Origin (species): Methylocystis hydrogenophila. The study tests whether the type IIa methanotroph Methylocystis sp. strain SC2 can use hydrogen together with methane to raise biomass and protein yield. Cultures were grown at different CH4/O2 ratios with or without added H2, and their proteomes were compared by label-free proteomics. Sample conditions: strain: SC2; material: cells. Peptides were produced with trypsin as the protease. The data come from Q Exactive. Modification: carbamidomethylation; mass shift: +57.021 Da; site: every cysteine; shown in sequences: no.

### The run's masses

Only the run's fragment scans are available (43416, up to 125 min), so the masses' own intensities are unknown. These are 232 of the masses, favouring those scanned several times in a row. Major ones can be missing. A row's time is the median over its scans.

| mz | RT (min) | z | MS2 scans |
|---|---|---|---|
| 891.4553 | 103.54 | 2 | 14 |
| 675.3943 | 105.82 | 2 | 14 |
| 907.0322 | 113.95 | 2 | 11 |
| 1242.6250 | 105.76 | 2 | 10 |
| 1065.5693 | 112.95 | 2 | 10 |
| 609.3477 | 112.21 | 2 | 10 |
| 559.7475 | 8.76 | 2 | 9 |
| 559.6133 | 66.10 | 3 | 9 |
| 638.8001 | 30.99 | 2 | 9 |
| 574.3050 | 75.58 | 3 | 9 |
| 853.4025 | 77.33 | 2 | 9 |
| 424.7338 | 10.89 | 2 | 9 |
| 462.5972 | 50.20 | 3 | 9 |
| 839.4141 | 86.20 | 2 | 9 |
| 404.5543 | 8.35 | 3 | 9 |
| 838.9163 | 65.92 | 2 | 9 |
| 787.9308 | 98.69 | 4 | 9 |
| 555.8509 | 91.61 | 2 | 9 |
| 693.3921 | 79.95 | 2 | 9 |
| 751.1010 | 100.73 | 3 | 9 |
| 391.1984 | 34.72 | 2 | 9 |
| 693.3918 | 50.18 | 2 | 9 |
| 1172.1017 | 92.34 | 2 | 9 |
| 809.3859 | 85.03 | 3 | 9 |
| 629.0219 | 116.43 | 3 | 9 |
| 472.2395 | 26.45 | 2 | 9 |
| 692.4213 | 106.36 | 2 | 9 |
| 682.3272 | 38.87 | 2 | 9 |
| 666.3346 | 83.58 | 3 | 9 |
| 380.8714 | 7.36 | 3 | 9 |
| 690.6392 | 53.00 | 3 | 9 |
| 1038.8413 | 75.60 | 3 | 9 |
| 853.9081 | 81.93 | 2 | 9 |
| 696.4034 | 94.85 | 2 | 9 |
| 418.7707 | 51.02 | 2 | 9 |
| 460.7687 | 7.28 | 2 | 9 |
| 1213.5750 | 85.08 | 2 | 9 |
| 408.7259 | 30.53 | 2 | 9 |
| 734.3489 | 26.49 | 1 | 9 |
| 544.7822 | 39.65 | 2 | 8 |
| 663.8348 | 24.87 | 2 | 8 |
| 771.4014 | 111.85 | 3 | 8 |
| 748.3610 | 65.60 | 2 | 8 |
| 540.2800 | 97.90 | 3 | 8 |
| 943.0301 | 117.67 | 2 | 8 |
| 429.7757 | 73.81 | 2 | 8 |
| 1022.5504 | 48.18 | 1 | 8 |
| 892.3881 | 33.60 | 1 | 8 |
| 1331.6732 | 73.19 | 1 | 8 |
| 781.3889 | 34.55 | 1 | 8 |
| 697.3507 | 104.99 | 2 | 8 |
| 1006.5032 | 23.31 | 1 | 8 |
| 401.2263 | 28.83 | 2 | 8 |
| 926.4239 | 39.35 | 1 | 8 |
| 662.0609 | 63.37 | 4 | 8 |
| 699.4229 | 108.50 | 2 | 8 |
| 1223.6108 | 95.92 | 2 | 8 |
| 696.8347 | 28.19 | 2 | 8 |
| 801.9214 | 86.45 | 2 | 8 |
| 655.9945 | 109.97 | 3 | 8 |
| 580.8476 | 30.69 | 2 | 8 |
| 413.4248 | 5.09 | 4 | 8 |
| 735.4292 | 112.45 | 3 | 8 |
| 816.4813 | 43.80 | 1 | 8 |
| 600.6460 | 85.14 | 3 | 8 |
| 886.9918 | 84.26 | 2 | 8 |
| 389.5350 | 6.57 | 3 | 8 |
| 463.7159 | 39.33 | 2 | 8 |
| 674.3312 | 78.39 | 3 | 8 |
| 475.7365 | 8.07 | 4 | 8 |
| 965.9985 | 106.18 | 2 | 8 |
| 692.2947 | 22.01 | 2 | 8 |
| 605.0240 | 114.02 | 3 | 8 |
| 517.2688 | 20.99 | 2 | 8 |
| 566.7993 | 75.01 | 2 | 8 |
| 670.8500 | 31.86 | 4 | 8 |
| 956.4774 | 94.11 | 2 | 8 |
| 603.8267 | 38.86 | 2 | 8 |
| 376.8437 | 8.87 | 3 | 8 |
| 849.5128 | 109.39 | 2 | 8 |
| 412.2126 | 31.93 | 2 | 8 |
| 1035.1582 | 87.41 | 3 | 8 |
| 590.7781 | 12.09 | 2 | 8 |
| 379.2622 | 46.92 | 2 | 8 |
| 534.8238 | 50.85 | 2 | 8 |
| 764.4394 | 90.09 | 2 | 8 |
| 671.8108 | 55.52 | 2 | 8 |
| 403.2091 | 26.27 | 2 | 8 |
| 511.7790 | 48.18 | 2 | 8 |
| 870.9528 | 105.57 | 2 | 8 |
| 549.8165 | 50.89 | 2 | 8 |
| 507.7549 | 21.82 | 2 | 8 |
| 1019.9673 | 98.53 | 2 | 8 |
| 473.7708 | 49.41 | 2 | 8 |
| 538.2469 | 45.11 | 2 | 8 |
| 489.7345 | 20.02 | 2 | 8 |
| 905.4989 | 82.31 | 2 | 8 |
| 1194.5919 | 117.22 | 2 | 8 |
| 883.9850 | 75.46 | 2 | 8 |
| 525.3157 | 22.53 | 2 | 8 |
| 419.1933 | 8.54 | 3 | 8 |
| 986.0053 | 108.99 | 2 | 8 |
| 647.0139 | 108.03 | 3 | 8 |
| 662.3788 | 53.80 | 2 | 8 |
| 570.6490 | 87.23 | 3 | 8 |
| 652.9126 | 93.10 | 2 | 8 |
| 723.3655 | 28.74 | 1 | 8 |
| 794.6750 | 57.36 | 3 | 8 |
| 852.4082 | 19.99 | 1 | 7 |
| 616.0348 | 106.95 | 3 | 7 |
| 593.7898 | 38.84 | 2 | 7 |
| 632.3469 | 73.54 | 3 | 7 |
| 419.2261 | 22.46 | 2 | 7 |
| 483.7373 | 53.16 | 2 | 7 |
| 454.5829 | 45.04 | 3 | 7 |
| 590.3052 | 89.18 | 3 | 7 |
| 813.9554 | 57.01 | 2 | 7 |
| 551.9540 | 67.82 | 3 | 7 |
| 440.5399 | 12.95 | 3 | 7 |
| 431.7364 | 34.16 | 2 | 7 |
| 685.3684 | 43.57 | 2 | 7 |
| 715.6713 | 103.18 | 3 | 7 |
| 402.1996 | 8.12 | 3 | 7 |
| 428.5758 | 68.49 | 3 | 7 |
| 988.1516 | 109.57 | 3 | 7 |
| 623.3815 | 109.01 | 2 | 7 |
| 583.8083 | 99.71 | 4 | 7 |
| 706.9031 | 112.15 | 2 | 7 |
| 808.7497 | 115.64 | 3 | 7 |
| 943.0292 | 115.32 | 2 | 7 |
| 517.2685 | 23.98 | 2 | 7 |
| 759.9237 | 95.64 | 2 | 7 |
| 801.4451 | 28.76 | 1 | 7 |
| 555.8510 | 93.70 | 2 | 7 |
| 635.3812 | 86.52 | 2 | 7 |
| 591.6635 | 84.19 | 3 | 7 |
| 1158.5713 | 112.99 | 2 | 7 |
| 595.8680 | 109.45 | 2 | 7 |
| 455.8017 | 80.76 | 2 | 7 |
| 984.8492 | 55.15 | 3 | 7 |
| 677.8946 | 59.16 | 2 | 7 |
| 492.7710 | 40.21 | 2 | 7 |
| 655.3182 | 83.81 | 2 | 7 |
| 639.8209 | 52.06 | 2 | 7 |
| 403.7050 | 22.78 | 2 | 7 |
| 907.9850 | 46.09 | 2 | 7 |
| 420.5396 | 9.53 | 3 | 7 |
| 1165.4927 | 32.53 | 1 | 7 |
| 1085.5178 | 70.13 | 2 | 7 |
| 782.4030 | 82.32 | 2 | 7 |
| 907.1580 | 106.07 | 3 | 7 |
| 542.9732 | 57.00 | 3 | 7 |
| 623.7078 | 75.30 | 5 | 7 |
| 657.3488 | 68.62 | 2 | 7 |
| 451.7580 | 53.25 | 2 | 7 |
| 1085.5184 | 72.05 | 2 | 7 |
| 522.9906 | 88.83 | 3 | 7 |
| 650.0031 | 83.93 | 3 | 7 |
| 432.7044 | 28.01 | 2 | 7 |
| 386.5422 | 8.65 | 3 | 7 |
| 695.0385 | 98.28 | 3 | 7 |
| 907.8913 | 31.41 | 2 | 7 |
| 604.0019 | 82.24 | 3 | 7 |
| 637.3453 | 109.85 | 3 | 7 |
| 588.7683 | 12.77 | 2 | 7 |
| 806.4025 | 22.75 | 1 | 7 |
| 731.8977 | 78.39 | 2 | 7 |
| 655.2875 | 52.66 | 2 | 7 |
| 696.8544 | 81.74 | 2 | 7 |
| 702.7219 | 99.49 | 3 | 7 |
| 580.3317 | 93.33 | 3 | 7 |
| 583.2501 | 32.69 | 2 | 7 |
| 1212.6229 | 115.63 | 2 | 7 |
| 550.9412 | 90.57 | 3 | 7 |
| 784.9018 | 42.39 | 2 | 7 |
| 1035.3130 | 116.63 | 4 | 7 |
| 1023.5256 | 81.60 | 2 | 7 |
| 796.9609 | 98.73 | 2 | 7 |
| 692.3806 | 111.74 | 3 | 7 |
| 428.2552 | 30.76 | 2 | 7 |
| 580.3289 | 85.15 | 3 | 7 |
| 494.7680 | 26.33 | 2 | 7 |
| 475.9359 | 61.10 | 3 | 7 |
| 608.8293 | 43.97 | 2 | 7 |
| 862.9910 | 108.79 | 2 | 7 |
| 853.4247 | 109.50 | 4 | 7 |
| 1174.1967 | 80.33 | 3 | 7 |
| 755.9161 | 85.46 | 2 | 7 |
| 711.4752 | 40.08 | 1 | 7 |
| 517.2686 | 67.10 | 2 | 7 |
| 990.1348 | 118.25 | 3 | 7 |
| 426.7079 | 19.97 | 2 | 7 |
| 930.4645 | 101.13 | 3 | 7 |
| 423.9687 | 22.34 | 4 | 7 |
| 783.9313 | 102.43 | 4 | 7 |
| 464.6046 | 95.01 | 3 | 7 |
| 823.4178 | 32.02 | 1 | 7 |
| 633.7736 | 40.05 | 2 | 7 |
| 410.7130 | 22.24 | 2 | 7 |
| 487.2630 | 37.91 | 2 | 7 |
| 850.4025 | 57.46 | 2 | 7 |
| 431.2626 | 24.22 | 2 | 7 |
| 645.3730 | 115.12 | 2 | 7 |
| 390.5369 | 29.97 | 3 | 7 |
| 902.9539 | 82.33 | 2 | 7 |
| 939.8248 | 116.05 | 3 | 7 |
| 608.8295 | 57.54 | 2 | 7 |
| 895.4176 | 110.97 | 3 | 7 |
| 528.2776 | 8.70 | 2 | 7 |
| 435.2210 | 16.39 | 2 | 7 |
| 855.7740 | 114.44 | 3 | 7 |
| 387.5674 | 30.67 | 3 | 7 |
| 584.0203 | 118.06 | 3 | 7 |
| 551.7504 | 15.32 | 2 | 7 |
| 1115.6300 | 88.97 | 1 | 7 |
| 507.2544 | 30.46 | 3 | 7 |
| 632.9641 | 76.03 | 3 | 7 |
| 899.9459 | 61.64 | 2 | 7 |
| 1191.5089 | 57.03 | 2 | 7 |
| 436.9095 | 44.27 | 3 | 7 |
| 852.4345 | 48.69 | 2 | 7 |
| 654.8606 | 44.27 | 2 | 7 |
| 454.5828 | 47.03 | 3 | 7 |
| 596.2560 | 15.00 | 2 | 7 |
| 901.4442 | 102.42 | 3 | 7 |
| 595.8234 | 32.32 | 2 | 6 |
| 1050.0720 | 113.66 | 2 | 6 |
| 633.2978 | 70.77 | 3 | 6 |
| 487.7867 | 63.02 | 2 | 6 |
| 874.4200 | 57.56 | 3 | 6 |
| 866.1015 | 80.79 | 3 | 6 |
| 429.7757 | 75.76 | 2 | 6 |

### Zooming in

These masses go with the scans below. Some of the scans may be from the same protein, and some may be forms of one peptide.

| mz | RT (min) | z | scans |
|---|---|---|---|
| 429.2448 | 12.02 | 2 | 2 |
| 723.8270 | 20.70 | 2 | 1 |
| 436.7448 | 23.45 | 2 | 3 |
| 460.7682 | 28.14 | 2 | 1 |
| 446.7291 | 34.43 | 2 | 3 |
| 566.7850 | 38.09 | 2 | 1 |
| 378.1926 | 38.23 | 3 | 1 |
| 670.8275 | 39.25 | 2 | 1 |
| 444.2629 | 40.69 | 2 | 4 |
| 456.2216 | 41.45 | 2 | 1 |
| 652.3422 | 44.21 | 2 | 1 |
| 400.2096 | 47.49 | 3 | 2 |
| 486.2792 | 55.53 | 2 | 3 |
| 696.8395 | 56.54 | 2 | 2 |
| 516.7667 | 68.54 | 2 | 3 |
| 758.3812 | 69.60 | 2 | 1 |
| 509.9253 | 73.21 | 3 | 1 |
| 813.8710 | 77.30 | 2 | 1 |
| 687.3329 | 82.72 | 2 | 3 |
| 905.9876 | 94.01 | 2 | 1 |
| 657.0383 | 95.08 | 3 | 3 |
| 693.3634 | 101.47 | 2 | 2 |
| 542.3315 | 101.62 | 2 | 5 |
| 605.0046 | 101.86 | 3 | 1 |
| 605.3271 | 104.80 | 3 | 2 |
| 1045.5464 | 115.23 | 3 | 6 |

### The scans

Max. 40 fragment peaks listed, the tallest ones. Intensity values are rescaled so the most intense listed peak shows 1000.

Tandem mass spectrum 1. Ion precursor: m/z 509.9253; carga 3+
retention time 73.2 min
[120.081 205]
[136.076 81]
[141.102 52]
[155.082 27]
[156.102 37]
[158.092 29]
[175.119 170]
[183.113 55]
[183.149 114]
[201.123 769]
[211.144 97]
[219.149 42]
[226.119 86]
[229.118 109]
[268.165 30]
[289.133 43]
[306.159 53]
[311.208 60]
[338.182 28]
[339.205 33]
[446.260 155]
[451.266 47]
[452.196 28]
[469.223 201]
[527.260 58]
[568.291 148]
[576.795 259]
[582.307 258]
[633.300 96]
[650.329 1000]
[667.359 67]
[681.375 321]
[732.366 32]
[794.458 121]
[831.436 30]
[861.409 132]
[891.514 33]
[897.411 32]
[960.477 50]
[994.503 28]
Assignment: DLFVRDDVVYMR
Certainty: 99%
Protein: Circularly permuted type 2 ATP-grasp protein (F7D13_05980, A0ABX6EI33, Methylocystis rosea)
Peak labels: 120.08 immonium F, 136.08 immonium Y, 158.09 y1-NH3, 175.12 y1, 201.12 a2, 229.12 b2, 289.13 y2-NH3, 306.16 y2, 452.20 y3-NH3, 469.22 y3, 527.26 y8(2+), 568.29 y4, 576.80 y9(2+), 650.33 y10(2+), 667.36 y5, 861.41 b7, 897.41 y7, 960.48 b8

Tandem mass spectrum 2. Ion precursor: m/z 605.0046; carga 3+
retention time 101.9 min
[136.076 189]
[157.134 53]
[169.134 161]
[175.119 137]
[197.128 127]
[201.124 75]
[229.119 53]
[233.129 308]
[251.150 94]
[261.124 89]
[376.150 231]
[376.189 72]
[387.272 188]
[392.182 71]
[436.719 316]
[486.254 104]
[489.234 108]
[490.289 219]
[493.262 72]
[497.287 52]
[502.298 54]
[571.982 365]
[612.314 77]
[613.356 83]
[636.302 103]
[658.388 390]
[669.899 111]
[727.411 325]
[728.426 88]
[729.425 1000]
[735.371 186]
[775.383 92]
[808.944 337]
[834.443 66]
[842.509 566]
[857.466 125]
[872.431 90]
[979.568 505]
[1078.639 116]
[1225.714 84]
Assignment: VPFDIYVHIAGVDIVR
Certainty: 99%
Protein: Circularly permuted type 2 ATP-grasp protein (F7D13_05980, A0ABX6EI33, Methylocystis rosea)
Peak labels: 136.08 immonium Y, 169.13 a2, 175.12 y1, 197.13 b2, 201.12 int. DI-CO, 229.12 int. DI, 251.15 int. HI, 376.19 int. FDI, 387.27 y3, 392.18 int. DIY, 486.25 b8(2+), 490.29 y9(2+), 502.30 y4, 571.98 y15(3+), 636.30 int. PFDIY, 658.39 y6, 729.43 y7, 735.37 b6, 808.94 y14(2+), 834.44 b7, 842.51 y8, 857.47 y15(2+), 979.57 y9, 1078.64 y10

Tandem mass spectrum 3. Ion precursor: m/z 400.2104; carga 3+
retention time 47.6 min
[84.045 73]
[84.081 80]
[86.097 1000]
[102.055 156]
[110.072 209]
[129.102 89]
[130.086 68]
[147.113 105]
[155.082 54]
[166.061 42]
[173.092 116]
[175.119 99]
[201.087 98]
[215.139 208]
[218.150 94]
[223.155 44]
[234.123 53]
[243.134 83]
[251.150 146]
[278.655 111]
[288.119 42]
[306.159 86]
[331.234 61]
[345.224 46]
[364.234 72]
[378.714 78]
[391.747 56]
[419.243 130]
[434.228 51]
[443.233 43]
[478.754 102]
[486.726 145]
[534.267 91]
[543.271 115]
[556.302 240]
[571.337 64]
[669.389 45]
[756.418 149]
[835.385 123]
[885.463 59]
Assignment: LEAESIHIMR
Certainty: 90%
Protein: Sulfate adenylyltransferase subunit 2 (cysD, A0ABX6ELT8, Methylocystis rosea)
Peak labels: 84.05 immonium E-H2O, 86.10 immonium L/I, 102.06 immonium E, 110.07 immonium H, 173.09 int. EA-CO, 175.12 y1, 201.09 int. EA, 215.14 a2, 223.16 int. IH-CO, 243.13 b2, 251.15 int. IH, 278.66 y4(2+), 288.12 int. AES, 306.16 y2, 364.23 int. IHI, 378.71 y6(2+), 419.24 y3, 434.23 y7-H2O(2+), 443.23 y7(2+), 478.75 y8(2+), 534.27 y9-H2O(2+), 543.27 y9(2+), 556.30 y4, 669.39 y5, 756.42 y6, 885.46 y7

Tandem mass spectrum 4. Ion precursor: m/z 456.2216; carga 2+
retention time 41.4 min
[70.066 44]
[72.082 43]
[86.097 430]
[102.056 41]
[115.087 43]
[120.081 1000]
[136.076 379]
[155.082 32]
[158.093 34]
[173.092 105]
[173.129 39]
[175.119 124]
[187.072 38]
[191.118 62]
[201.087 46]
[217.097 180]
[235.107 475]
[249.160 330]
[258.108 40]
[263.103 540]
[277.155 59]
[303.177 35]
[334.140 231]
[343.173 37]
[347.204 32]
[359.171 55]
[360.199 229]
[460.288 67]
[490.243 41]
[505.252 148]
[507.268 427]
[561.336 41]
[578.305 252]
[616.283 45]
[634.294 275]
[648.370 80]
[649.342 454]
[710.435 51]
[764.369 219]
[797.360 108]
Assignment: FDAAFGGAR
Certainty: 99%
Protein: Sulfate adenylyltransferase subunit 2 (cysD, A0ABX6ELT8, Methylocystis rosea)
Peak labels: 120.08 immonium F, 158.09 y1-NH3, 175.12 y1, 187.07 int. DA, 235.11 a2, 258.11 int. DAA, 263.10 b2, 303.18 y3, 334.14 b3, 343.17 y4-NH3, 360.20 y4, 490.24 y5-NH3, 507.27 y5, 578.31 y6, 649.34 y7, 764.37 y8

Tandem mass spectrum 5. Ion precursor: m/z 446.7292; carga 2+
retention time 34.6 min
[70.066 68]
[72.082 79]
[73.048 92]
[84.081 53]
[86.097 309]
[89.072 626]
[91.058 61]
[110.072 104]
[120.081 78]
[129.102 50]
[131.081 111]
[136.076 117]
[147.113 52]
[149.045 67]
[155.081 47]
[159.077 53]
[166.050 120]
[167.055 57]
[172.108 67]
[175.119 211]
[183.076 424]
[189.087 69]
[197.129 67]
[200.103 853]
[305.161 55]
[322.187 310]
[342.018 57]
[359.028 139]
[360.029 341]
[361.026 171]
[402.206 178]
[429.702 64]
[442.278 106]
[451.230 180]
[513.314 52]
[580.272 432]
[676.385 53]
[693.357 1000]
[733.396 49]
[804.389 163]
Assignment: AQIEEFR
Certainty: 99%
Protein: Circularly permuted type 2 ATP-grasp protein (F7D13_05980, A0ABX6EI33, Methylocystis rosea)
Peak labels: 86.10 immonium L/I, 120.08 immonium F, 172.11 a2, 175.12 y1, 183.08 b2-NH3, 200.10 b2, 305.16 y2-NH3, 322.19 y2, 402.21 y6-H2O(2+), 451.23 y3, 580.27 y4, 693.36 y5, 804.39 y6-NH3

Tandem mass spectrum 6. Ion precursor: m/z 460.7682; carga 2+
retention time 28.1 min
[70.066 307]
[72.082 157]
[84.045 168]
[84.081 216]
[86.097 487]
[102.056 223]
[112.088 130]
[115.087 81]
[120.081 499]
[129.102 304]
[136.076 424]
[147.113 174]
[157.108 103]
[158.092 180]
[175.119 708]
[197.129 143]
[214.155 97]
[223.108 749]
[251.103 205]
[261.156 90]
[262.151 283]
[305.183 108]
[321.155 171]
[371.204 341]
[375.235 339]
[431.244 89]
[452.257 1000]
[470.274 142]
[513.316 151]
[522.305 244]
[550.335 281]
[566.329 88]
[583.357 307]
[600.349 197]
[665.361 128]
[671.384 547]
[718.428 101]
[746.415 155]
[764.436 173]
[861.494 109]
Assignment: RVDVIYR
Certainty: 99%
Protein: Circularly permuted type 2 ATP-grasp protein (F7D13_05980, A0ABX6EI33, Methylocystis rosea)
Peak labels: 72.08 immonium V, 86.10 immonium L/I, 112.09 immonium R-NH3, 136.08 immonium Y, 157.11 y1-H2O, 158.09 y1-NH3, 175.12 y1, 321.16 y2-NH3, 371.20 b3, 452.26 p-NH3(2+), 470.27 b4, 550.34 y4, 566.33 b5-NH3, 583.36 b5, 665.36 y5, 718.43 a6, 746.42 b6, 764.44 y6

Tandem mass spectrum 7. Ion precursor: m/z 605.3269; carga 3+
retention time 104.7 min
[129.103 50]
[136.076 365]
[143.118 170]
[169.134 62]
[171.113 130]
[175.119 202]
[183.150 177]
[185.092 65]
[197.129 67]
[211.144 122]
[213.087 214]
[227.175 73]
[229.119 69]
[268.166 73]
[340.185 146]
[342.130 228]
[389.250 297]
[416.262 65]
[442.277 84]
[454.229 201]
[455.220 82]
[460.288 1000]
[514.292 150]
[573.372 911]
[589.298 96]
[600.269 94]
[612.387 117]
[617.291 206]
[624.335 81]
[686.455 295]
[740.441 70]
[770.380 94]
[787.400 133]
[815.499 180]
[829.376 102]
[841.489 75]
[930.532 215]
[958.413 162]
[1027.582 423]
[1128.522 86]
Assignment: VAPIENYPDELLATLR
Certainty: 99%
Protein: Circularly permuted type 2 ATP-grasp protein (F7D13_05980, A0ABX6EI33, Methylocystis rosea)
Peak labels: 136.08 immonium Y, 143.12 a2, 171.11 b2, 175.12 y1, 183.15 int. PI-CO, 185.09 int. PD-CO, 211.14 int. PI, 213.09 int. PD, 227.18 int. LL, 268.17 b3, 340.19 int. PIE, 342.13 int. PDE, 389.25 y3, 442.28 y4-H2O, 454.23 int. PIEN, 460.29 y4, 514.29 y9(2+), 573.37 y5, 617.29 int. PIENY, 624.34 b6, 686.46 y6, 770.38 b7-NH3, 787.40 b7, 815.50 y7, 930.53 y8, 1027.58 y9, 1128.52 b10

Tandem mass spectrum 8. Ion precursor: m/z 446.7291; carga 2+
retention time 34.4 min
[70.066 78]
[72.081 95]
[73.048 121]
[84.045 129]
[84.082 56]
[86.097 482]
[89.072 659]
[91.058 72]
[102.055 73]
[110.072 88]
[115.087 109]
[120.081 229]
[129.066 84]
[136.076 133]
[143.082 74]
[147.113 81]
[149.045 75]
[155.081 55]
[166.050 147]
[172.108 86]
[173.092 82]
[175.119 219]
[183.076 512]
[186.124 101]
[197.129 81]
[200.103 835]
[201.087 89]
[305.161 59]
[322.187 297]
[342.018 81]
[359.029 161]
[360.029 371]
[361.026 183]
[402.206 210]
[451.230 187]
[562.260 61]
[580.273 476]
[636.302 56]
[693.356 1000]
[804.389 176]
The same precursor as scan 5 and at about the same time. Shared peaks include that scan's b2, y1, y2, y3, y4 and y5.
Assignment: AQIEEFR
Certainty: 99%
Protein: Circularly permuted type 2 ATP-grasp protein (F7D13_05980, A0ABX6EI33, Methylocystis rosea)
Peak labels: 84.05 immonium E-H2O, 86.10 immonium L/I, 102.06 immonium E, 120.08 immonium F, 172.11 a2, 175.12 y1, 183.08 b2-NH3, 200.10 b2, 305.16 y2-NH3, 322.19 y2, 402.21 y6-H2O(2+), 451.23 y3, 562.26 y4-H2O, 580.27 y4, 693.36 y5, 804.39 y6-NH3

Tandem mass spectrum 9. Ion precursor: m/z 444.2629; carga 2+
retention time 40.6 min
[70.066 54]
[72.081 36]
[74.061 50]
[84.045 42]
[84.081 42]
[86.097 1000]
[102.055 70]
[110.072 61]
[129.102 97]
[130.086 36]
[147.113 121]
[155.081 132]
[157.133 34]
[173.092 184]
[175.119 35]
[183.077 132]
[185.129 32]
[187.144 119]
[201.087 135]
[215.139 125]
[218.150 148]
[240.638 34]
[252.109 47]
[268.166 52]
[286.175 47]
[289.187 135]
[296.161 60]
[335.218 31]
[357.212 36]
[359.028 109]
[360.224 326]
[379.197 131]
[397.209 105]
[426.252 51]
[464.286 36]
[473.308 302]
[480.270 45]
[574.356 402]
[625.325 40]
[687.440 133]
Assignment: EALTLAAAK
Certainty: 99%
Protein: Large ribosomal subunit protein uL16 (rplP, A0A3G8M7B5, Methylocystis rosea)
Peak labels: 74.06 immonium T, 84.05 immonium E-H2O, 84.08 immonium K-NH3, 86.10 immonium L/I, 102.06 a1, 129.10 y1-H2O, 130.09 y1-NH3, 147.11 y1, 157.13 int. AL-CO, 173.09 a2, 183.08 b2-H2O, 185.13 int. AL, 187.14 int. LT-CO, 201.09 b2, 215.14 int. LT, 218.15 y2, 286.18 a3, 289.19 y3, 296.16 b3-H2O, 335.22 y7-H2O(2+), 357.21 int. TLAA, 360.22 y4, 397.21 b4-H2O, 473.31 y5, 574.36 y6, 687.44 y7

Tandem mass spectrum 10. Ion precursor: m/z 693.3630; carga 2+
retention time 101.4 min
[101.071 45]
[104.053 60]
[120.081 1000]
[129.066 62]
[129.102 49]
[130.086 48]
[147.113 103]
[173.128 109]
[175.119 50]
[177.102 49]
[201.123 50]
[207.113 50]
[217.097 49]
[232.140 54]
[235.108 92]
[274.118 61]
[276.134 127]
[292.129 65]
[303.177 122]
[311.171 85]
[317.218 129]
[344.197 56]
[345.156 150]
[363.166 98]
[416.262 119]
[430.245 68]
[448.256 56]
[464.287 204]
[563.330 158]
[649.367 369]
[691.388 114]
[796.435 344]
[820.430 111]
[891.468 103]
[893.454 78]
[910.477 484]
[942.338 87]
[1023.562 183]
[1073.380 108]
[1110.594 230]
Assignment: AGFSLNFGQFGLK
Certainty: 99%
Protein: Large ribosomal subunit protein uL16 (rplP, A0A3G8M7B5, Methylocystis rosea)
Peak labels: 101.07 a2, 120.08 immonium F, 129.07 b2, 129.10 y1-H2O, 130.09 y1-NH3, 147.11 y1, 173.13 int. SL-CO, 201.12 int. SL, 207.11 int. FS-CO, 217.10 int. FS-H2O, 235.11 int. FS, 274.12 int. GFS-H2O, 276.13 b3, 292.13 int. GFS, 317.22 y3, 345.16 b4-H2O, 363.17 b4, 464.29 y4, 649.37 y6, 796.44 y7, 893.45 y8-NH3, 910.48 y8, 1023.56 y9, 1110.59 y10

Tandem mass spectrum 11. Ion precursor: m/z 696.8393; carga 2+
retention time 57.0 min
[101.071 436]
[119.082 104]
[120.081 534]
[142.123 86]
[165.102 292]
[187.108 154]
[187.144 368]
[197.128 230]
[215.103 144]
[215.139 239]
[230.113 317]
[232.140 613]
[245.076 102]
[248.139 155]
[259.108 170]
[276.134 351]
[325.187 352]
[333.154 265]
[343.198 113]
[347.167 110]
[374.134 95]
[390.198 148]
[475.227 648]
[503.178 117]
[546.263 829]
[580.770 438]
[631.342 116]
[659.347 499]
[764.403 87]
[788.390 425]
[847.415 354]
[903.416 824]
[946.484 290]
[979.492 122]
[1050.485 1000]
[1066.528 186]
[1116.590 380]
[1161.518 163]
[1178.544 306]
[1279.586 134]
Assignment: ITQFDELAGADGR
Certainty: 99%
Protein: Circularly permuted type 2 ATP-grasp protein (F7D13_05980, A0ABX6EI33, Methylocystis rosea)
Peak labels: 101.07 immonium Q, 120.08 immonium F, 187.14 a2, 197.13 b2-H2O, 215.14 b2, 230.11 int. TQ, 232.14 y2, 245.08 int. DE, 248.14 int. QF-CO, 276.13 int. QF, 325.19 b3-H2O, 343.20 b3, 347.17 y3, 475.23 y5, 546.26 y6, 580.77 y11-H2O(2+), 659.35 y7, 788.39 y8, 847.42 b7, 903.42 y9, 1050.49 y10, 1161.52 y11-NH3, 1178.54 y11, 1279.59 y12

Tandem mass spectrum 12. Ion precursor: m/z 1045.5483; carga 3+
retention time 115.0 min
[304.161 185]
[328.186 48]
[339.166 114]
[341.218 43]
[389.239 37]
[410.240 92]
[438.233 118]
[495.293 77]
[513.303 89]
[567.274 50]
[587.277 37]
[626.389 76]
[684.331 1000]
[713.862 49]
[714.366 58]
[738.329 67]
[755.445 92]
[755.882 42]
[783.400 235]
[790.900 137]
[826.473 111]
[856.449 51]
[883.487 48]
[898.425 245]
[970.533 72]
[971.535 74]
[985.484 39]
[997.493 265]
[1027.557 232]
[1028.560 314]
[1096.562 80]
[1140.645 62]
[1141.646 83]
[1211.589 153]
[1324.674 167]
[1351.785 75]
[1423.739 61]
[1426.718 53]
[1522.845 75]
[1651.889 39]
Assignment: unknown

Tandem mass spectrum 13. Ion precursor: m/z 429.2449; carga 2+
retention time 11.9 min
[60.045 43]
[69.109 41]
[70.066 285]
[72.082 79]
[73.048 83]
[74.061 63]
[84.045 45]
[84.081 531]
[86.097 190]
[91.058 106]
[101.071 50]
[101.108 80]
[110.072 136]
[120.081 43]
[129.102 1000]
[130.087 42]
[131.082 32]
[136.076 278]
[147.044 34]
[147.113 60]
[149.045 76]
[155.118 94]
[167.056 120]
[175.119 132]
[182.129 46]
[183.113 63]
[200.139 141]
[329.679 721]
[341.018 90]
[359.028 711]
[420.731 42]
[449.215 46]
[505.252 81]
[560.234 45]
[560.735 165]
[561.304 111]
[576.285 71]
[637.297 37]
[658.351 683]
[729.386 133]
Assignment: KAPGESLR
Certainty: 99%
Protein: Sulfate adenylyltransferase subunit 2 (cysD, A0ABX6ELT8, Methylocystis rosea)
Peak labels: 60.05 immonium S, 70.07 immonium P, 84.05 immonium E-H2O, 84.08 immonium K-NH3, 86.10 immonium L/I, 101.11 a1, 175.12 y1, 182.13 b2-H2O, 183.11 b2-NH3, 200.14 b2, 329.68 y6(2+), 420.73 p-NH3(2+), 561.30 y5, 658.35 y6, 729.39 y7

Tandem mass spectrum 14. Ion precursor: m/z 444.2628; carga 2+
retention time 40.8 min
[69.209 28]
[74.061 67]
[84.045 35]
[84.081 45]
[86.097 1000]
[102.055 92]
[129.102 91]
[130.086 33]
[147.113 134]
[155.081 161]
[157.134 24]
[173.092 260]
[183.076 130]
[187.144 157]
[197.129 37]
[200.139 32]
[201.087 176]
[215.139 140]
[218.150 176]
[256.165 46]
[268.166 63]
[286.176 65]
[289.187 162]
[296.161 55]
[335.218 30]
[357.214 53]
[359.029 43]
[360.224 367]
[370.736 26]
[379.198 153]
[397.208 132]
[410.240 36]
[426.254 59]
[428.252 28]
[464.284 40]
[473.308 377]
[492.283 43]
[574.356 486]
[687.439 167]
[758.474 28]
The same precursor as scan 9 and at about the same time. Shared peaks include scan 9's b2, y1, y2, y3, y4, y5, y6 and y7.
Assignment: EALTLAAAK
Certainty: 99%
Protein: Large ribosomal subunit protein uL16 (rplP, A0A3G8M7B5, Methylocystis rosea)
Peak labels: 74.06 immonium T, 84.05 immonium E-H2O, 84.08 immonium K-NH3, 86.10 immonium L/I, 102.06 a1, 129.10 y1-H2O, 130.09 y1-NH3, 147.11 y1, 173.09 a2, 183.08 b2-H2O, 187.14 int. LT-CO, 197.13 int. LT-H2O, 200.14 y2-H2O, 201.09 b2, 215.14 int. LT, 218.15 y2, 256.17 int. LAA, 286.18 a3, 289.19 y3, 296.16 b3-H2O, 335.22 y7-H2O(2+), 357.21 int. TLAA, 360.22 y4, 370.74 y8-H2O(2+), 397.21 b4-H2O, 473.31 y5, 574.36 y6, 687.44 y7, 758.47 y8

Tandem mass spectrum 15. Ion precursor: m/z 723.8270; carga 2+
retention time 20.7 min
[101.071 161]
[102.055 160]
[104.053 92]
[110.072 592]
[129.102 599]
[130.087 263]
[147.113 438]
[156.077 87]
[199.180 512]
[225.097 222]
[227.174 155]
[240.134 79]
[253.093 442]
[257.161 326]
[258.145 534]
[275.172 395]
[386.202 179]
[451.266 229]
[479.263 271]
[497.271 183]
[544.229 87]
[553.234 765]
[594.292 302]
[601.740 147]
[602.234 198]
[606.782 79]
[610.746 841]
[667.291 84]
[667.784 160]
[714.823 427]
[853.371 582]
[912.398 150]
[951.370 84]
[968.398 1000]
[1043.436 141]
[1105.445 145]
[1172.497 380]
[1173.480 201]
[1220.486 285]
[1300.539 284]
Assignment: LIDHDGSSSMEQK
Certainty: 99%
Protein: Sulfate adenylyltransferase subunit 2 (cysD, A0ABX6ELT8, Methylocystis rosea)
Peak labels: 101.07 immonium Q, 102.06 immonium E, 104.05 immonium M, 110.07 immonium H, 129.10 y1-H2O, 130.09 y1-NH3, 147.11 y1, 199.18 a2, 225.10 int. DH-CO, 227.17 b2, 253.09 int. DH, 257.16 y2-H2O, 258.15 y2-NH3, 275.17 y2, 386.20 y3-H2O, 451.27 a4, 479.26 b4, 544.23 y10-H2O(2+), 553.23 y10(2+), 594.29 b5, 601.74 y11-H2O(2+), 602.23 y11-NH3(2+), 610.75 y11(2+), 667.29 y12(2+), 714.82 p-H2O(2+), 853.37 y8, 912.40 b9, 951.37 y9-NH3, 968.40 y9, 1043.44 b10, 1105.45 y10, 1172.50 b11, 1220.49 y11, 1300.54 b12

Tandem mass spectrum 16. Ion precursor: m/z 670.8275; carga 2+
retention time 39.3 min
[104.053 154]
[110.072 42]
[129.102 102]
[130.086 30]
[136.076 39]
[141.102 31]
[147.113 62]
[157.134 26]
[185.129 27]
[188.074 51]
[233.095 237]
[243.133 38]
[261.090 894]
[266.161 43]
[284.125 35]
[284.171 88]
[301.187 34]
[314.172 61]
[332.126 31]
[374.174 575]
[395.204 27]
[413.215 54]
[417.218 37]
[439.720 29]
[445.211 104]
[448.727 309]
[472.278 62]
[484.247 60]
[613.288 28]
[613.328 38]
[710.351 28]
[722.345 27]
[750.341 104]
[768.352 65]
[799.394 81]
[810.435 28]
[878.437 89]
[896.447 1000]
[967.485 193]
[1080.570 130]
Assignment: MELAPGESIEHK
Certainty: 99%
Protein: Sulfate adenylyltransferase subunit 2 (cysD, A0ABX6ELT8, Methylocystis rosea)
Peak labels: 104.05 immonium M, 110.07 immonium H, 129.10 y1-H2O, 130.09 y1-NH3, 147.11 y1, 157.13 int. LA-CO, 185.13 int. LA, 233.10 a2, 243.13 int. EL, 261.09 b2, 266.16 y2-H2O, 284.13 int. PGE, 284.17 y2, 314.17 int. ELA, 374.17 b3, 395.20 y3-H2O, 413.22 y3, 417.22 a4, 439.72 y8-H2O(2+), 445.21 b4, 448.73 y8(2+), 484.25 y9(2+), 613.33 y5, 799.39 y7, 878.44 y8-H2O, 896.45 y8, 967.49 y9, 1080.57 y10

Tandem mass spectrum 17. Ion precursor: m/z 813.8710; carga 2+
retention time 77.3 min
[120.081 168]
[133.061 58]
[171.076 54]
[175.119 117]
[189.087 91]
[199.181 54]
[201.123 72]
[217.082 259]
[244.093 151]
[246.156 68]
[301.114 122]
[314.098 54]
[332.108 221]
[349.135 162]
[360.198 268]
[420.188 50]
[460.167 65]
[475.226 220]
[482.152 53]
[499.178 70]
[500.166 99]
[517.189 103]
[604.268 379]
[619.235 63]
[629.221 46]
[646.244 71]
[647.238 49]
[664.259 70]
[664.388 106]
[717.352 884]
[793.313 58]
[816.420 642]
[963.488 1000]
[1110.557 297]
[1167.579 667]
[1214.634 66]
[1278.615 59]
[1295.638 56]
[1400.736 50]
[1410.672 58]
Assignment: TDDQGFFVLEDNAR
Certainty: 99%
Protein: Circularly permuted type 2 ATP-grasp protein (F7D13_05980, A0ABX6EI33, Methylocystis rosea)
Peak labels: 120.08 immonium F, 175.12 y1, 189.09 a2, 217.08 b2, 244.09 int. DQ, 246.16 y2, 301.11 int. DQG, 314.10 b3-H2O, 332.11 b3, 360.20 y3, 460.17 b4, 475.23 y4, 499.18 b5-H2O, 500.17 b5-NH3, 517.19 b5, 604.27 y5, 646.24 b6-H2O, 664.26 b6, 717.35 y6, 793.31 b7-H2O, 816.42 y7, 963.49 y8, 1110.56 y9, 1167.58 y10, 1278.62 y11-NH3, 1295.64 y11, 1410.67 y12

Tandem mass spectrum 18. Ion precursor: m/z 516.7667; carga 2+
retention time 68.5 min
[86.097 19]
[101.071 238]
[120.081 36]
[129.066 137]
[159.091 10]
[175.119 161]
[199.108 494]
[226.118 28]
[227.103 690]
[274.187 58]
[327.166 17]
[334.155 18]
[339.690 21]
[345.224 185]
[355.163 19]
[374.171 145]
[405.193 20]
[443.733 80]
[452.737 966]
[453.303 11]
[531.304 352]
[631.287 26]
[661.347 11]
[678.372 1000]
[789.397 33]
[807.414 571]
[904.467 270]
Assignment: GAPEFWAVR
Certainty: 99%
Protein: Large ribosomal subunit protein uL16 (rplP, A0A3G8M7B5, Methylocystis rosea)
Peak labels: 101.07 a2, 120.08 immonium F, 129.07 b2, 159.09 immonium W, 175.12 y1, 199.11 int. PE-CO, 226.12 b3, 227.10 int. PE, 274.19 y2, 327.17 a4, 334.16 int. FW, 339.69 y5(2+), 345.22 y3, 355.16 b4, 374.17 int. PEF, 405.19 int. FWA, 443.73 y7-H2O(2+), 452.74 y7(2+), 531.30 y4, 631.29 int. PEFWA, 661.35 y5-NH3, 678.37 y5, 789.40 y6-H2O, 807.41 y6, 904.47 y7

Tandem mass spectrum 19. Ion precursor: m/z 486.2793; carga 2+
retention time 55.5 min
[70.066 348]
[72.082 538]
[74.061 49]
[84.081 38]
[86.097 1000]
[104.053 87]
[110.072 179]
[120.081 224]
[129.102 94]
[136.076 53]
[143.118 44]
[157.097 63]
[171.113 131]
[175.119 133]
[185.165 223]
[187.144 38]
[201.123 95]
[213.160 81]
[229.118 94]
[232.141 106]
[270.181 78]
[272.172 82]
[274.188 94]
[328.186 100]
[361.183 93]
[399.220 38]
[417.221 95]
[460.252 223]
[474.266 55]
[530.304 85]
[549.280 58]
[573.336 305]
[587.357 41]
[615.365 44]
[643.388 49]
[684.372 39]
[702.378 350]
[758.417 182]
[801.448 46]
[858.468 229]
Assignment: LGVELVEGR
Certainty: 99%
Protein: Circularly permuted type 2 ATP-grasp protein (F7D13_05980, A0ABX6EI33, Methylocystis rosea)
Peak labels: 72.08 immonium V, 86.10 immonium L/I, 129.10 int. GV-CO, 143.12 a2, 157.10 int. GV, 171.11 b2, 175.12 y1, 201.12 int. VE-CO, 229.12 int. VE, 232.14 y2, 270.18 b3, 361.18 y3, 399.22 b4, 460.25 y4, 573.34 y5, 684.37 y6-H2O, 702.38 y6, 801.45 y7, 858.47 y8
Probable co-eluting peptide: LVDLIGGQR/2 at m/z 485.79, with 213.16 b2, 328.19 b3, 417.22 y4, 530.30 y5, 643.39 y6, 758.42 y7

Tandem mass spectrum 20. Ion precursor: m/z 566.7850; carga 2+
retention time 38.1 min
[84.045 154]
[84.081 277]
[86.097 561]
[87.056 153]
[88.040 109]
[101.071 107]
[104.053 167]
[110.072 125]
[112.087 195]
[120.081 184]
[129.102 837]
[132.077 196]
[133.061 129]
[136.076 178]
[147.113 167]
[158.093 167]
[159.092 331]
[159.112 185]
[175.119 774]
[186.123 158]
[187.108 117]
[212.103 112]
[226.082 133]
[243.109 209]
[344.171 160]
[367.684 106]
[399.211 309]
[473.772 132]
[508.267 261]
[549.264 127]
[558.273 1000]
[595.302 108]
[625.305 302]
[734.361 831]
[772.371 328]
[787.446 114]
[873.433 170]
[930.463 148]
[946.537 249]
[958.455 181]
Assignment: NQRPEFWR
Certainty: 98%
Protein: Sulfate adenylyltransferase subunit 2 (cysD, A0ABX6ELT8, Methylocystis rosea)
Peak labels: 84.05 immonium E-H2O, 87.06 a1, 101.07 immonium Q, 112.09 immonium R-NH3, 120.08 immonium F, 158.09 y1-NH3, 159.09 immonium W, 175.12 y1, 226.08 b2-NH3, 243.11 b2, 344.17 y2-NH3, 367.68 y5(2+), 399.21 b3, 508.27 y3, 558.27 p-NH3(2+), 625.31 b5, 734.36 y5, 772.37 b6, 873.43 y6-NH3, 930.46 a7, 958.46 b7

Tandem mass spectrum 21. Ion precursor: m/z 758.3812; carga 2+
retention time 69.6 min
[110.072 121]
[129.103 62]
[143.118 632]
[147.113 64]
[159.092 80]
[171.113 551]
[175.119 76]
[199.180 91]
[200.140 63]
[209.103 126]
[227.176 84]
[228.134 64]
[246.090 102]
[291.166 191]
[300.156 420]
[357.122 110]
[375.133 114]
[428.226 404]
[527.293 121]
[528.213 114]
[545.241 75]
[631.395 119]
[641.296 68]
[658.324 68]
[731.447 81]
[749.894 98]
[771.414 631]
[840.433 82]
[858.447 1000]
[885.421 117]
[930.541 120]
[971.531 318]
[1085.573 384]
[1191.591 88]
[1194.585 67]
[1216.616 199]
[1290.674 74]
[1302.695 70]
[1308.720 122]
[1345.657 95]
Assignment: GIEMNISPFVHGSK
Certainty: 99%
Protein: a variant or close relative of Sulfate adenylyltransferase subunit 2 (cysD, A0ABX6ELT8, Methylocystis rosea)
Peak labels: 110.07 immonium H, 129.10 y1-H2O, 143.12 a2, 147.11 y1, 171.11 b2, 200.14 int. NI-CO, 228.13 int. NI, 246.09 int. MN, 291.17 y3, 300.16 b3, 357.12 int. EMN-H2O, 375.13 int. EMN, 428.23 y4, 527.29 y5, 528.21 b5-NH3, 545.24 b5, 641.30 b6-NH3, 658.32 b6, 771.41 y7, 840.43 y8-H2O, 858.45 y8, 971.53 y9, 1085.57 y10, 1216.62 y11, 1345.66 y12

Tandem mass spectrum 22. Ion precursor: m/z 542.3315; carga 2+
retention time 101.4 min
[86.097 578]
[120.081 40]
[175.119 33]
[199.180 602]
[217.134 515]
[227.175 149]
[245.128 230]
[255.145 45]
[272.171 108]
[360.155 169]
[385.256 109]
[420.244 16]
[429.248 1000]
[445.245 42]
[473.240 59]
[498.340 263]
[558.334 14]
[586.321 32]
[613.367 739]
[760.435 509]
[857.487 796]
Assignment: LIPFDILPR
Certainty: 99%
Protein: Circularly permuted type 2 ATP-grasp protein (F7D13_05980, A0ABX6EI33, Methylocystis rosea)
Peak labels: 86.10 immonium L/I, 120.08 immonium F, 175.12 y1, 199.18 a2, 217.13 int. PF-CO, 227.18 b2, 245.13 int. PF, 255.15 y2-NH3, 272.17 y2, 360.16 int. PFD, 385.26 y3, 420.24 y7-H2O(2+), 429.25 y7(2+), 473.24 int. IPFD, 498.34 y4, 586.32 b5, 613.37 y5, 760.44 y6, 857.49 y7

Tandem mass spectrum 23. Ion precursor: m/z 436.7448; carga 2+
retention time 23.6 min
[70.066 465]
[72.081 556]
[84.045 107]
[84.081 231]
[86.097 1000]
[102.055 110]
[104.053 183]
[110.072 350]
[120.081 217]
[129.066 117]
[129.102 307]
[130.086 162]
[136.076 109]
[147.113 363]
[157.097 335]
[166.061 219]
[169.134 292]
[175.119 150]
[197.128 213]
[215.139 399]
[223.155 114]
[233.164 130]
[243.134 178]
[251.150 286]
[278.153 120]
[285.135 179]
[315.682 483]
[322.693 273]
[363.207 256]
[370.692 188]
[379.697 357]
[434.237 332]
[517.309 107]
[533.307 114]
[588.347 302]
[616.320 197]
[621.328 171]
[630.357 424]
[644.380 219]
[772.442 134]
Assignment: LHTEIMK with an M+1 precursor
Certainty: 90%
Protein: Sulfate adenylyltransferase subunit 2 (cysD, A0ABX6ELT8, Methylocystis rosea)
Peak labels: 84.05 immonium E-H2O, 84.08 immonium K-NH3, 86.10 immonium L/I, 102.06 immonium E, 104.05 immonium M, 110.07 immonium H, 129.10 y1-H2O, 130.09 y1-NH3, 147.11 y1, 223.16 a2, 251.15 b2, 278.15 y2, 370.69 y6-H2O(2+), 379.70 y6(2+), 621.33 y5

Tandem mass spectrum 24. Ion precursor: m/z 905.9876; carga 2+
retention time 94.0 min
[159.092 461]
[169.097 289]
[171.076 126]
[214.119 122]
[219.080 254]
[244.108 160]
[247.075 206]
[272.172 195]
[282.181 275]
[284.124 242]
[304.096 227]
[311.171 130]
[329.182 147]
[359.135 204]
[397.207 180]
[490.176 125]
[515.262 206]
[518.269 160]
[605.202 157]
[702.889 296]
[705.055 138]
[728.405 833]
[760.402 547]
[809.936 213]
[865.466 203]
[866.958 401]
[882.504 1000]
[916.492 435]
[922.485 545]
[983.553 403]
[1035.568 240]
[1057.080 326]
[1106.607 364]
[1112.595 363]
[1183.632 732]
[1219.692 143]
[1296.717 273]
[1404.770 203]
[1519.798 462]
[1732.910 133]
Assignment: LSQWLAETPPELLASR
Certainty: 90%
Protein: Circularly permuted type 2 ATP-grasp protein (F7D13_05980, A0ABX6EI33, Methylocystis rosea)
Peak labels: 159.09 immonium W, 311.17 b3-H2O, 329.18 b3, 515.26 b4, 882.50 y8, 983.55 y9, 1112.60 y10, 1183.63 y11, 1296.72 y12

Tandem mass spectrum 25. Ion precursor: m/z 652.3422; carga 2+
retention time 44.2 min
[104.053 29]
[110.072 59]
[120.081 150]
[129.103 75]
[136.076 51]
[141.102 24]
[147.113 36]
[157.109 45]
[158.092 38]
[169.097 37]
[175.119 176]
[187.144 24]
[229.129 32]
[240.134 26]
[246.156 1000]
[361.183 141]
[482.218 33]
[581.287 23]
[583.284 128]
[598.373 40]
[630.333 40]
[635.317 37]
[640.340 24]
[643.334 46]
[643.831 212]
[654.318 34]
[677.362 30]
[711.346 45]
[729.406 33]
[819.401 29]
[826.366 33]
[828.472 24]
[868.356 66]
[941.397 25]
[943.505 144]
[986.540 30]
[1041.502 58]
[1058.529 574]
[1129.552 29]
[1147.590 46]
Assignment: RGGTLIMVDDAR
Certainty: 99%
Protein: Sulfate adenylyltransferase subunit 2 (cysD, A0ABX6ELT8, Methylocystis rosea)
Peak labels: 104.05 immonium M, 157.11 y1-H2O, 158.09 y1-NH3, 175.12 y1, 229.13 y2-NH3, 246.16 y2, 361.18 y3, 598.37 b6, 643.33 p-H2O(2+), 643.83 p-NH3(2+), 729.41 b7, 819.40 y7, 828.47 b8, 943.51 b9, 1041.50 b10-NH3, 1058.53 b10, 1129.55 b11, 1147.59 y11

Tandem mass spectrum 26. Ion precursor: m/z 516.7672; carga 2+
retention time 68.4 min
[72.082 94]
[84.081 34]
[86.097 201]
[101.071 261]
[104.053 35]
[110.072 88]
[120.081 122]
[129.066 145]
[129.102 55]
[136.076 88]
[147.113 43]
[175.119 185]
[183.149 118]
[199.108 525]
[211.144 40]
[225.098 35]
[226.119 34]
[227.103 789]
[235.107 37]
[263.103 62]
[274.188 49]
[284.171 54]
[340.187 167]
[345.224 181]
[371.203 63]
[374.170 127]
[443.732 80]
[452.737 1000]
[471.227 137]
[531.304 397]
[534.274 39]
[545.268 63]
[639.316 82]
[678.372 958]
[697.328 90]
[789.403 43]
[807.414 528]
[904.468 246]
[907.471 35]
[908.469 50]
The same precursor as scan 18 and at about the same time. Recurring here: that scan's y1, y2, y3, y4, y5, y6, y7 and y7(2+).
Assignment: GAPEFWAVR
Certainty: 99%
Protein: Large ribosomal subunit protein uL16 (rplP, A0A3G8M7B5, Methylocystis rosea)
Peak labels: 72.08 immonium V, 101.07 a2, 120.08 immonium F, 129.07 b2, 175.12 y1, 199.11 int. PE-CO, 226.12 b3, 227.10 int. PE, 274.19 y2, 345.22 y3, 374.17 int. PEF, 443.73 y7-H2O(2+), 452.74 y7(2+), 531.30 y4, 678.37 y5, 789.40 y6-H2O, 807.41 y6, 904.47 y7

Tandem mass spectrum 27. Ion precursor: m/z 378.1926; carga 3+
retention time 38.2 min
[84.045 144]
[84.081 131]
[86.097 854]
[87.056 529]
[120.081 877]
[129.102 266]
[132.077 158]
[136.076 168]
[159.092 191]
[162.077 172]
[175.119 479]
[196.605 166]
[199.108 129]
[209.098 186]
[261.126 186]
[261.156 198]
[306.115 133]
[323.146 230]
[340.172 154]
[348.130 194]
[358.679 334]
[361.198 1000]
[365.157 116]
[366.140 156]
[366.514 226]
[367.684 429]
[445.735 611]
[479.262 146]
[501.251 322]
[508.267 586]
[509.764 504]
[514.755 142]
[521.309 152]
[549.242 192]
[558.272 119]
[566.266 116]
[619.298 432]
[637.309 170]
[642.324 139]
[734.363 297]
Same neutral mass as scan 20, at another charge and at about the same time. Recurring here: scan 20's y1, y3, y5 and y5(2+).
Assignment: NQRPEFWR
Certainty: 99%
Protein: Sulfate adenylyltransferase subunit 2 (cysD, A0ABX6ELT8, Methylocystis rosea)
Peak labels: 84.05 immonium E-H2O, 87.06 a1, 120.08 immonium F, 159.09 immonium W, 175.12 y1, 358.68 y5-H2O(2+), 361.20 y2, 367.68 y5(2+), 445.74 y6(2+), 501.25 y7-NH3(2+), 508.27 y3, 509.76 y7(2+), 619.30 y4-H2O, 637.31 y4, 734.36 y5

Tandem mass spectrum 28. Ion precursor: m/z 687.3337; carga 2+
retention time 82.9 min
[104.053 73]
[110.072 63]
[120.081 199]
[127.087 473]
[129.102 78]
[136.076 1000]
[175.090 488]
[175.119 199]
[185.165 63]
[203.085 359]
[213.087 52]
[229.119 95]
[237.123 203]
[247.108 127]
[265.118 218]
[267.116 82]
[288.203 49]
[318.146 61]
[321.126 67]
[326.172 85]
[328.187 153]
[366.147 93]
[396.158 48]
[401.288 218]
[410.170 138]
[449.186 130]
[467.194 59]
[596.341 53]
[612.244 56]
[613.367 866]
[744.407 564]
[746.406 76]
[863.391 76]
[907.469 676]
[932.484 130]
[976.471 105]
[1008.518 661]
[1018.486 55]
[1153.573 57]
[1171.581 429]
Assignment: AMYTYMPDIIR
Certainty: 99%
Protein: a variant or close relative of Circularly permuted type 2 ATP-grasp protein (F7D13_05980, A0ABX6EI33, Methylocystis rosea)
Peak labels: 104.05 immonium M, 136.08 immonium Y, 175.09 a2, 175.12 y1, 203.09 b2, 213.09 int. PD, 229.12 int. DI, 237.12 int. YT-CO, 247.11 int. YT-H2O, 265.12 int. YT, 288.20 y2, 326.17 int. PDI, 366.15 b3, 396.16 int. MYT, 401.29 y3, 449.19 b4-H2O, 467.19 b4, 596.34 y5-NH3, 612.24 b5-H2O, 613.37 y5, 744.41 y6, 907.47 y7, 1008.52 y8, 1153.57 y9-H2O, 1171.58 y9

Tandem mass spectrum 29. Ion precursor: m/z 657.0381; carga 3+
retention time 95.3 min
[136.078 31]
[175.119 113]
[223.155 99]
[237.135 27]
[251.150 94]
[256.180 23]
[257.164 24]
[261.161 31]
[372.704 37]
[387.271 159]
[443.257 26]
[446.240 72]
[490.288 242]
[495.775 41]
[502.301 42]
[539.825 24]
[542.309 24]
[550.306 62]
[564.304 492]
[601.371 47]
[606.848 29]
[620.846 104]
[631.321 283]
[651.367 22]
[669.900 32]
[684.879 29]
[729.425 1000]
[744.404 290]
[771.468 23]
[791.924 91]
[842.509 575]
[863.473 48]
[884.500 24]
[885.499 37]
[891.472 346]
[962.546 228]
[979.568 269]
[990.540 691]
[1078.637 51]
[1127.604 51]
Against scan 2, this peptide measures about 156.10 Da heavier. Shared peaks include that scan's y1, y3, y4, y7, y8, y9, y9(2+) and y10. Moved by the same mass, divided by the ion's charge: scan 2's b6 to 891.47 (b7 here), b7 to 990.54 (b8 here), b8(2+) to 564.30 (b9(2+) here).
Assignment: RVPFDIYVHIAGVDIVR
Certainty: 99%
Protein: Circularly permuted type 2 ATP-grasp protein (F7D13_05980, A0ABX6EI33, Methylocystis rosea)
Peak labels: 136.08 immonium Y, 175.12 y1, 223.16 int. HI-CO, 237.14 int. VH, 251.15 int. HI, 256.18 b2, 257.16 y2-NH3, 387.27 y3, 446.24 b7(2+), 490.29 y9(2+), 495.78 b8(2+), 502.30 y4, 539.83 y10(2+), 564.30 b9(2+), 601.37 y5, 620.85 b10(2+), 651.37 p-NH3(3+), 684.88 b12(2+), 729.43 y7, 791.92 b14(2+), 842.51 y8, 863.47 a7, 891.47 b7, 962.55 y9-NH3, 979.57 y9, 990.54 b8, 1078.64 y10, 1127.60 b9

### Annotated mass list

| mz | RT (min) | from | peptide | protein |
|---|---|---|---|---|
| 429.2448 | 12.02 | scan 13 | KAPGESLR | cysD |
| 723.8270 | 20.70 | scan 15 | LIDHDGSSSMEQK | cysD |
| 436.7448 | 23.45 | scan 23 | LHTEIMK with an M+1 precursor | cysD |
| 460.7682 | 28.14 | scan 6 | RVDVIYR | Circularly permuted type 2 ATP-grasp protein (A0ABX6EI33) |
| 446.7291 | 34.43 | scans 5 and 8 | AQIEEFR | Circularly permuted type 2 ATP-grasp protein (A0ABX6EI33) |
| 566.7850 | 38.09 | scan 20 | NQRPEFWR | cysD |
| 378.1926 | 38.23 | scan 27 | NQRPEFWR | cysD |
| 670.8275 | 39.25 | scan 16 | MELAPGESIEHK | cysD |
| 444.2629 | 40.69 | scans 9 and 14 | EALTLAAAK | rplP |
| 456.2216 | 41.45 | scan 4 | FDAAFGGAR | cysD |
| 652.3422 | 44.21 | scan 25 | RGGTLIMVDDAR | cysD |
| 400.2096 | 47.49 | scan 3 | LEAESIHIMR | cysD |
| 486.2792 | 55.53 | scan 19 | LGVELVEGR | Circularly permuted type 2 ATP-grasp protein (A0ABX6EI33) |
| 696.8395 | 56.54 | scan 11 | ITQFDELAGADGR | Circularly permuted type 2 ATP-grasp protein (A0ABX6EI33) |
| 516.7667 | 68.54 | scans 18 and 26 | GAPEFWAVR | rplP |
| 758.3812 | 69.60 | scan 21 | GIEMNISPFVHGSK | a variant or close relative of cysD |
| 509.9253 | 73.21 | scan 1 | DLFVRDDVVYMR | Circularly permuted type 2 ATP-grasp protein (A0ABX6EI33) |
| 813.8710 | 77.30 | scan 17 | TDDQGFFVLEDNAR | Circularly permuted type 2 ATP-grasp protein (A0ABX6EI33) |
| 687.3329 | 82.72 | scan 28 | AMYTYMPDIIR | a variant or close relative of Circularly permuted type 2 ATP-grasp protein (A0ABX6EI33) |
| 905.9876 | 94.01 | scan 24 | LSQWLAETPPELLASR | Circularly permuted type 2 ATP-grasp protein (A0ABX6EI33) |
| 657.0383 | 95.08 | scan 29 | RVPFDIYVHIAGVDIVR | Circularly permuted type 2 ATP-grasp protein (A0ABX6EI33) |
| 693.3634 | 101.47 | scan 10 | AGFSLNFGQFGLK | rplP |
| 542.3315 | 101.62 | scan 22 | LIPFDILPR | Circularly permuted type 2 ATP-grasp protein (A0ABX6EI33) |
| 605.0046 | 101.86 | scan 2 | VPFDIYVHIAGVDIVR | Circularly permuted type 2 ATP-grasp protein (A0ABX6EI33) |
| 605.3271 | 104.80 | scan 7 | VAPIENYPDELLATLR | Circularly permuted type 2 ATP-grasp protein (A0ABX6EI33) |
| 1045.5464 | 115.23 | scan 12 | unassigned | - |

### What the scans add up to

- Scans 1, 2, 5, 6, 7, 8, 11, 17, 19, 22, 24, 28 and 29: 12 peptides of Circularly permuted type 2 ATP-grasp protein (F7D13_05980, A0ABX6EI33, Methylocystis rosea) or of its close relatives.
- Scans 3, 4, 13, 15, 16, 20, 21, 23, 25 and 27: 9 peptides of Sulfate adenylyltransferase subunit 2 (cysD, A0ABX6ELT8, Methylocystis rosea) or of its close relatives.
- Scans 9, 10, 14, 18 and 26: 3 peptides of Large ribosomal subunit protein uL16 (rplP, A0A3G8M7B5, Methylocystis rosea). These scans cover residues 23-35, 88-96 and 116-124 of its 137 residues.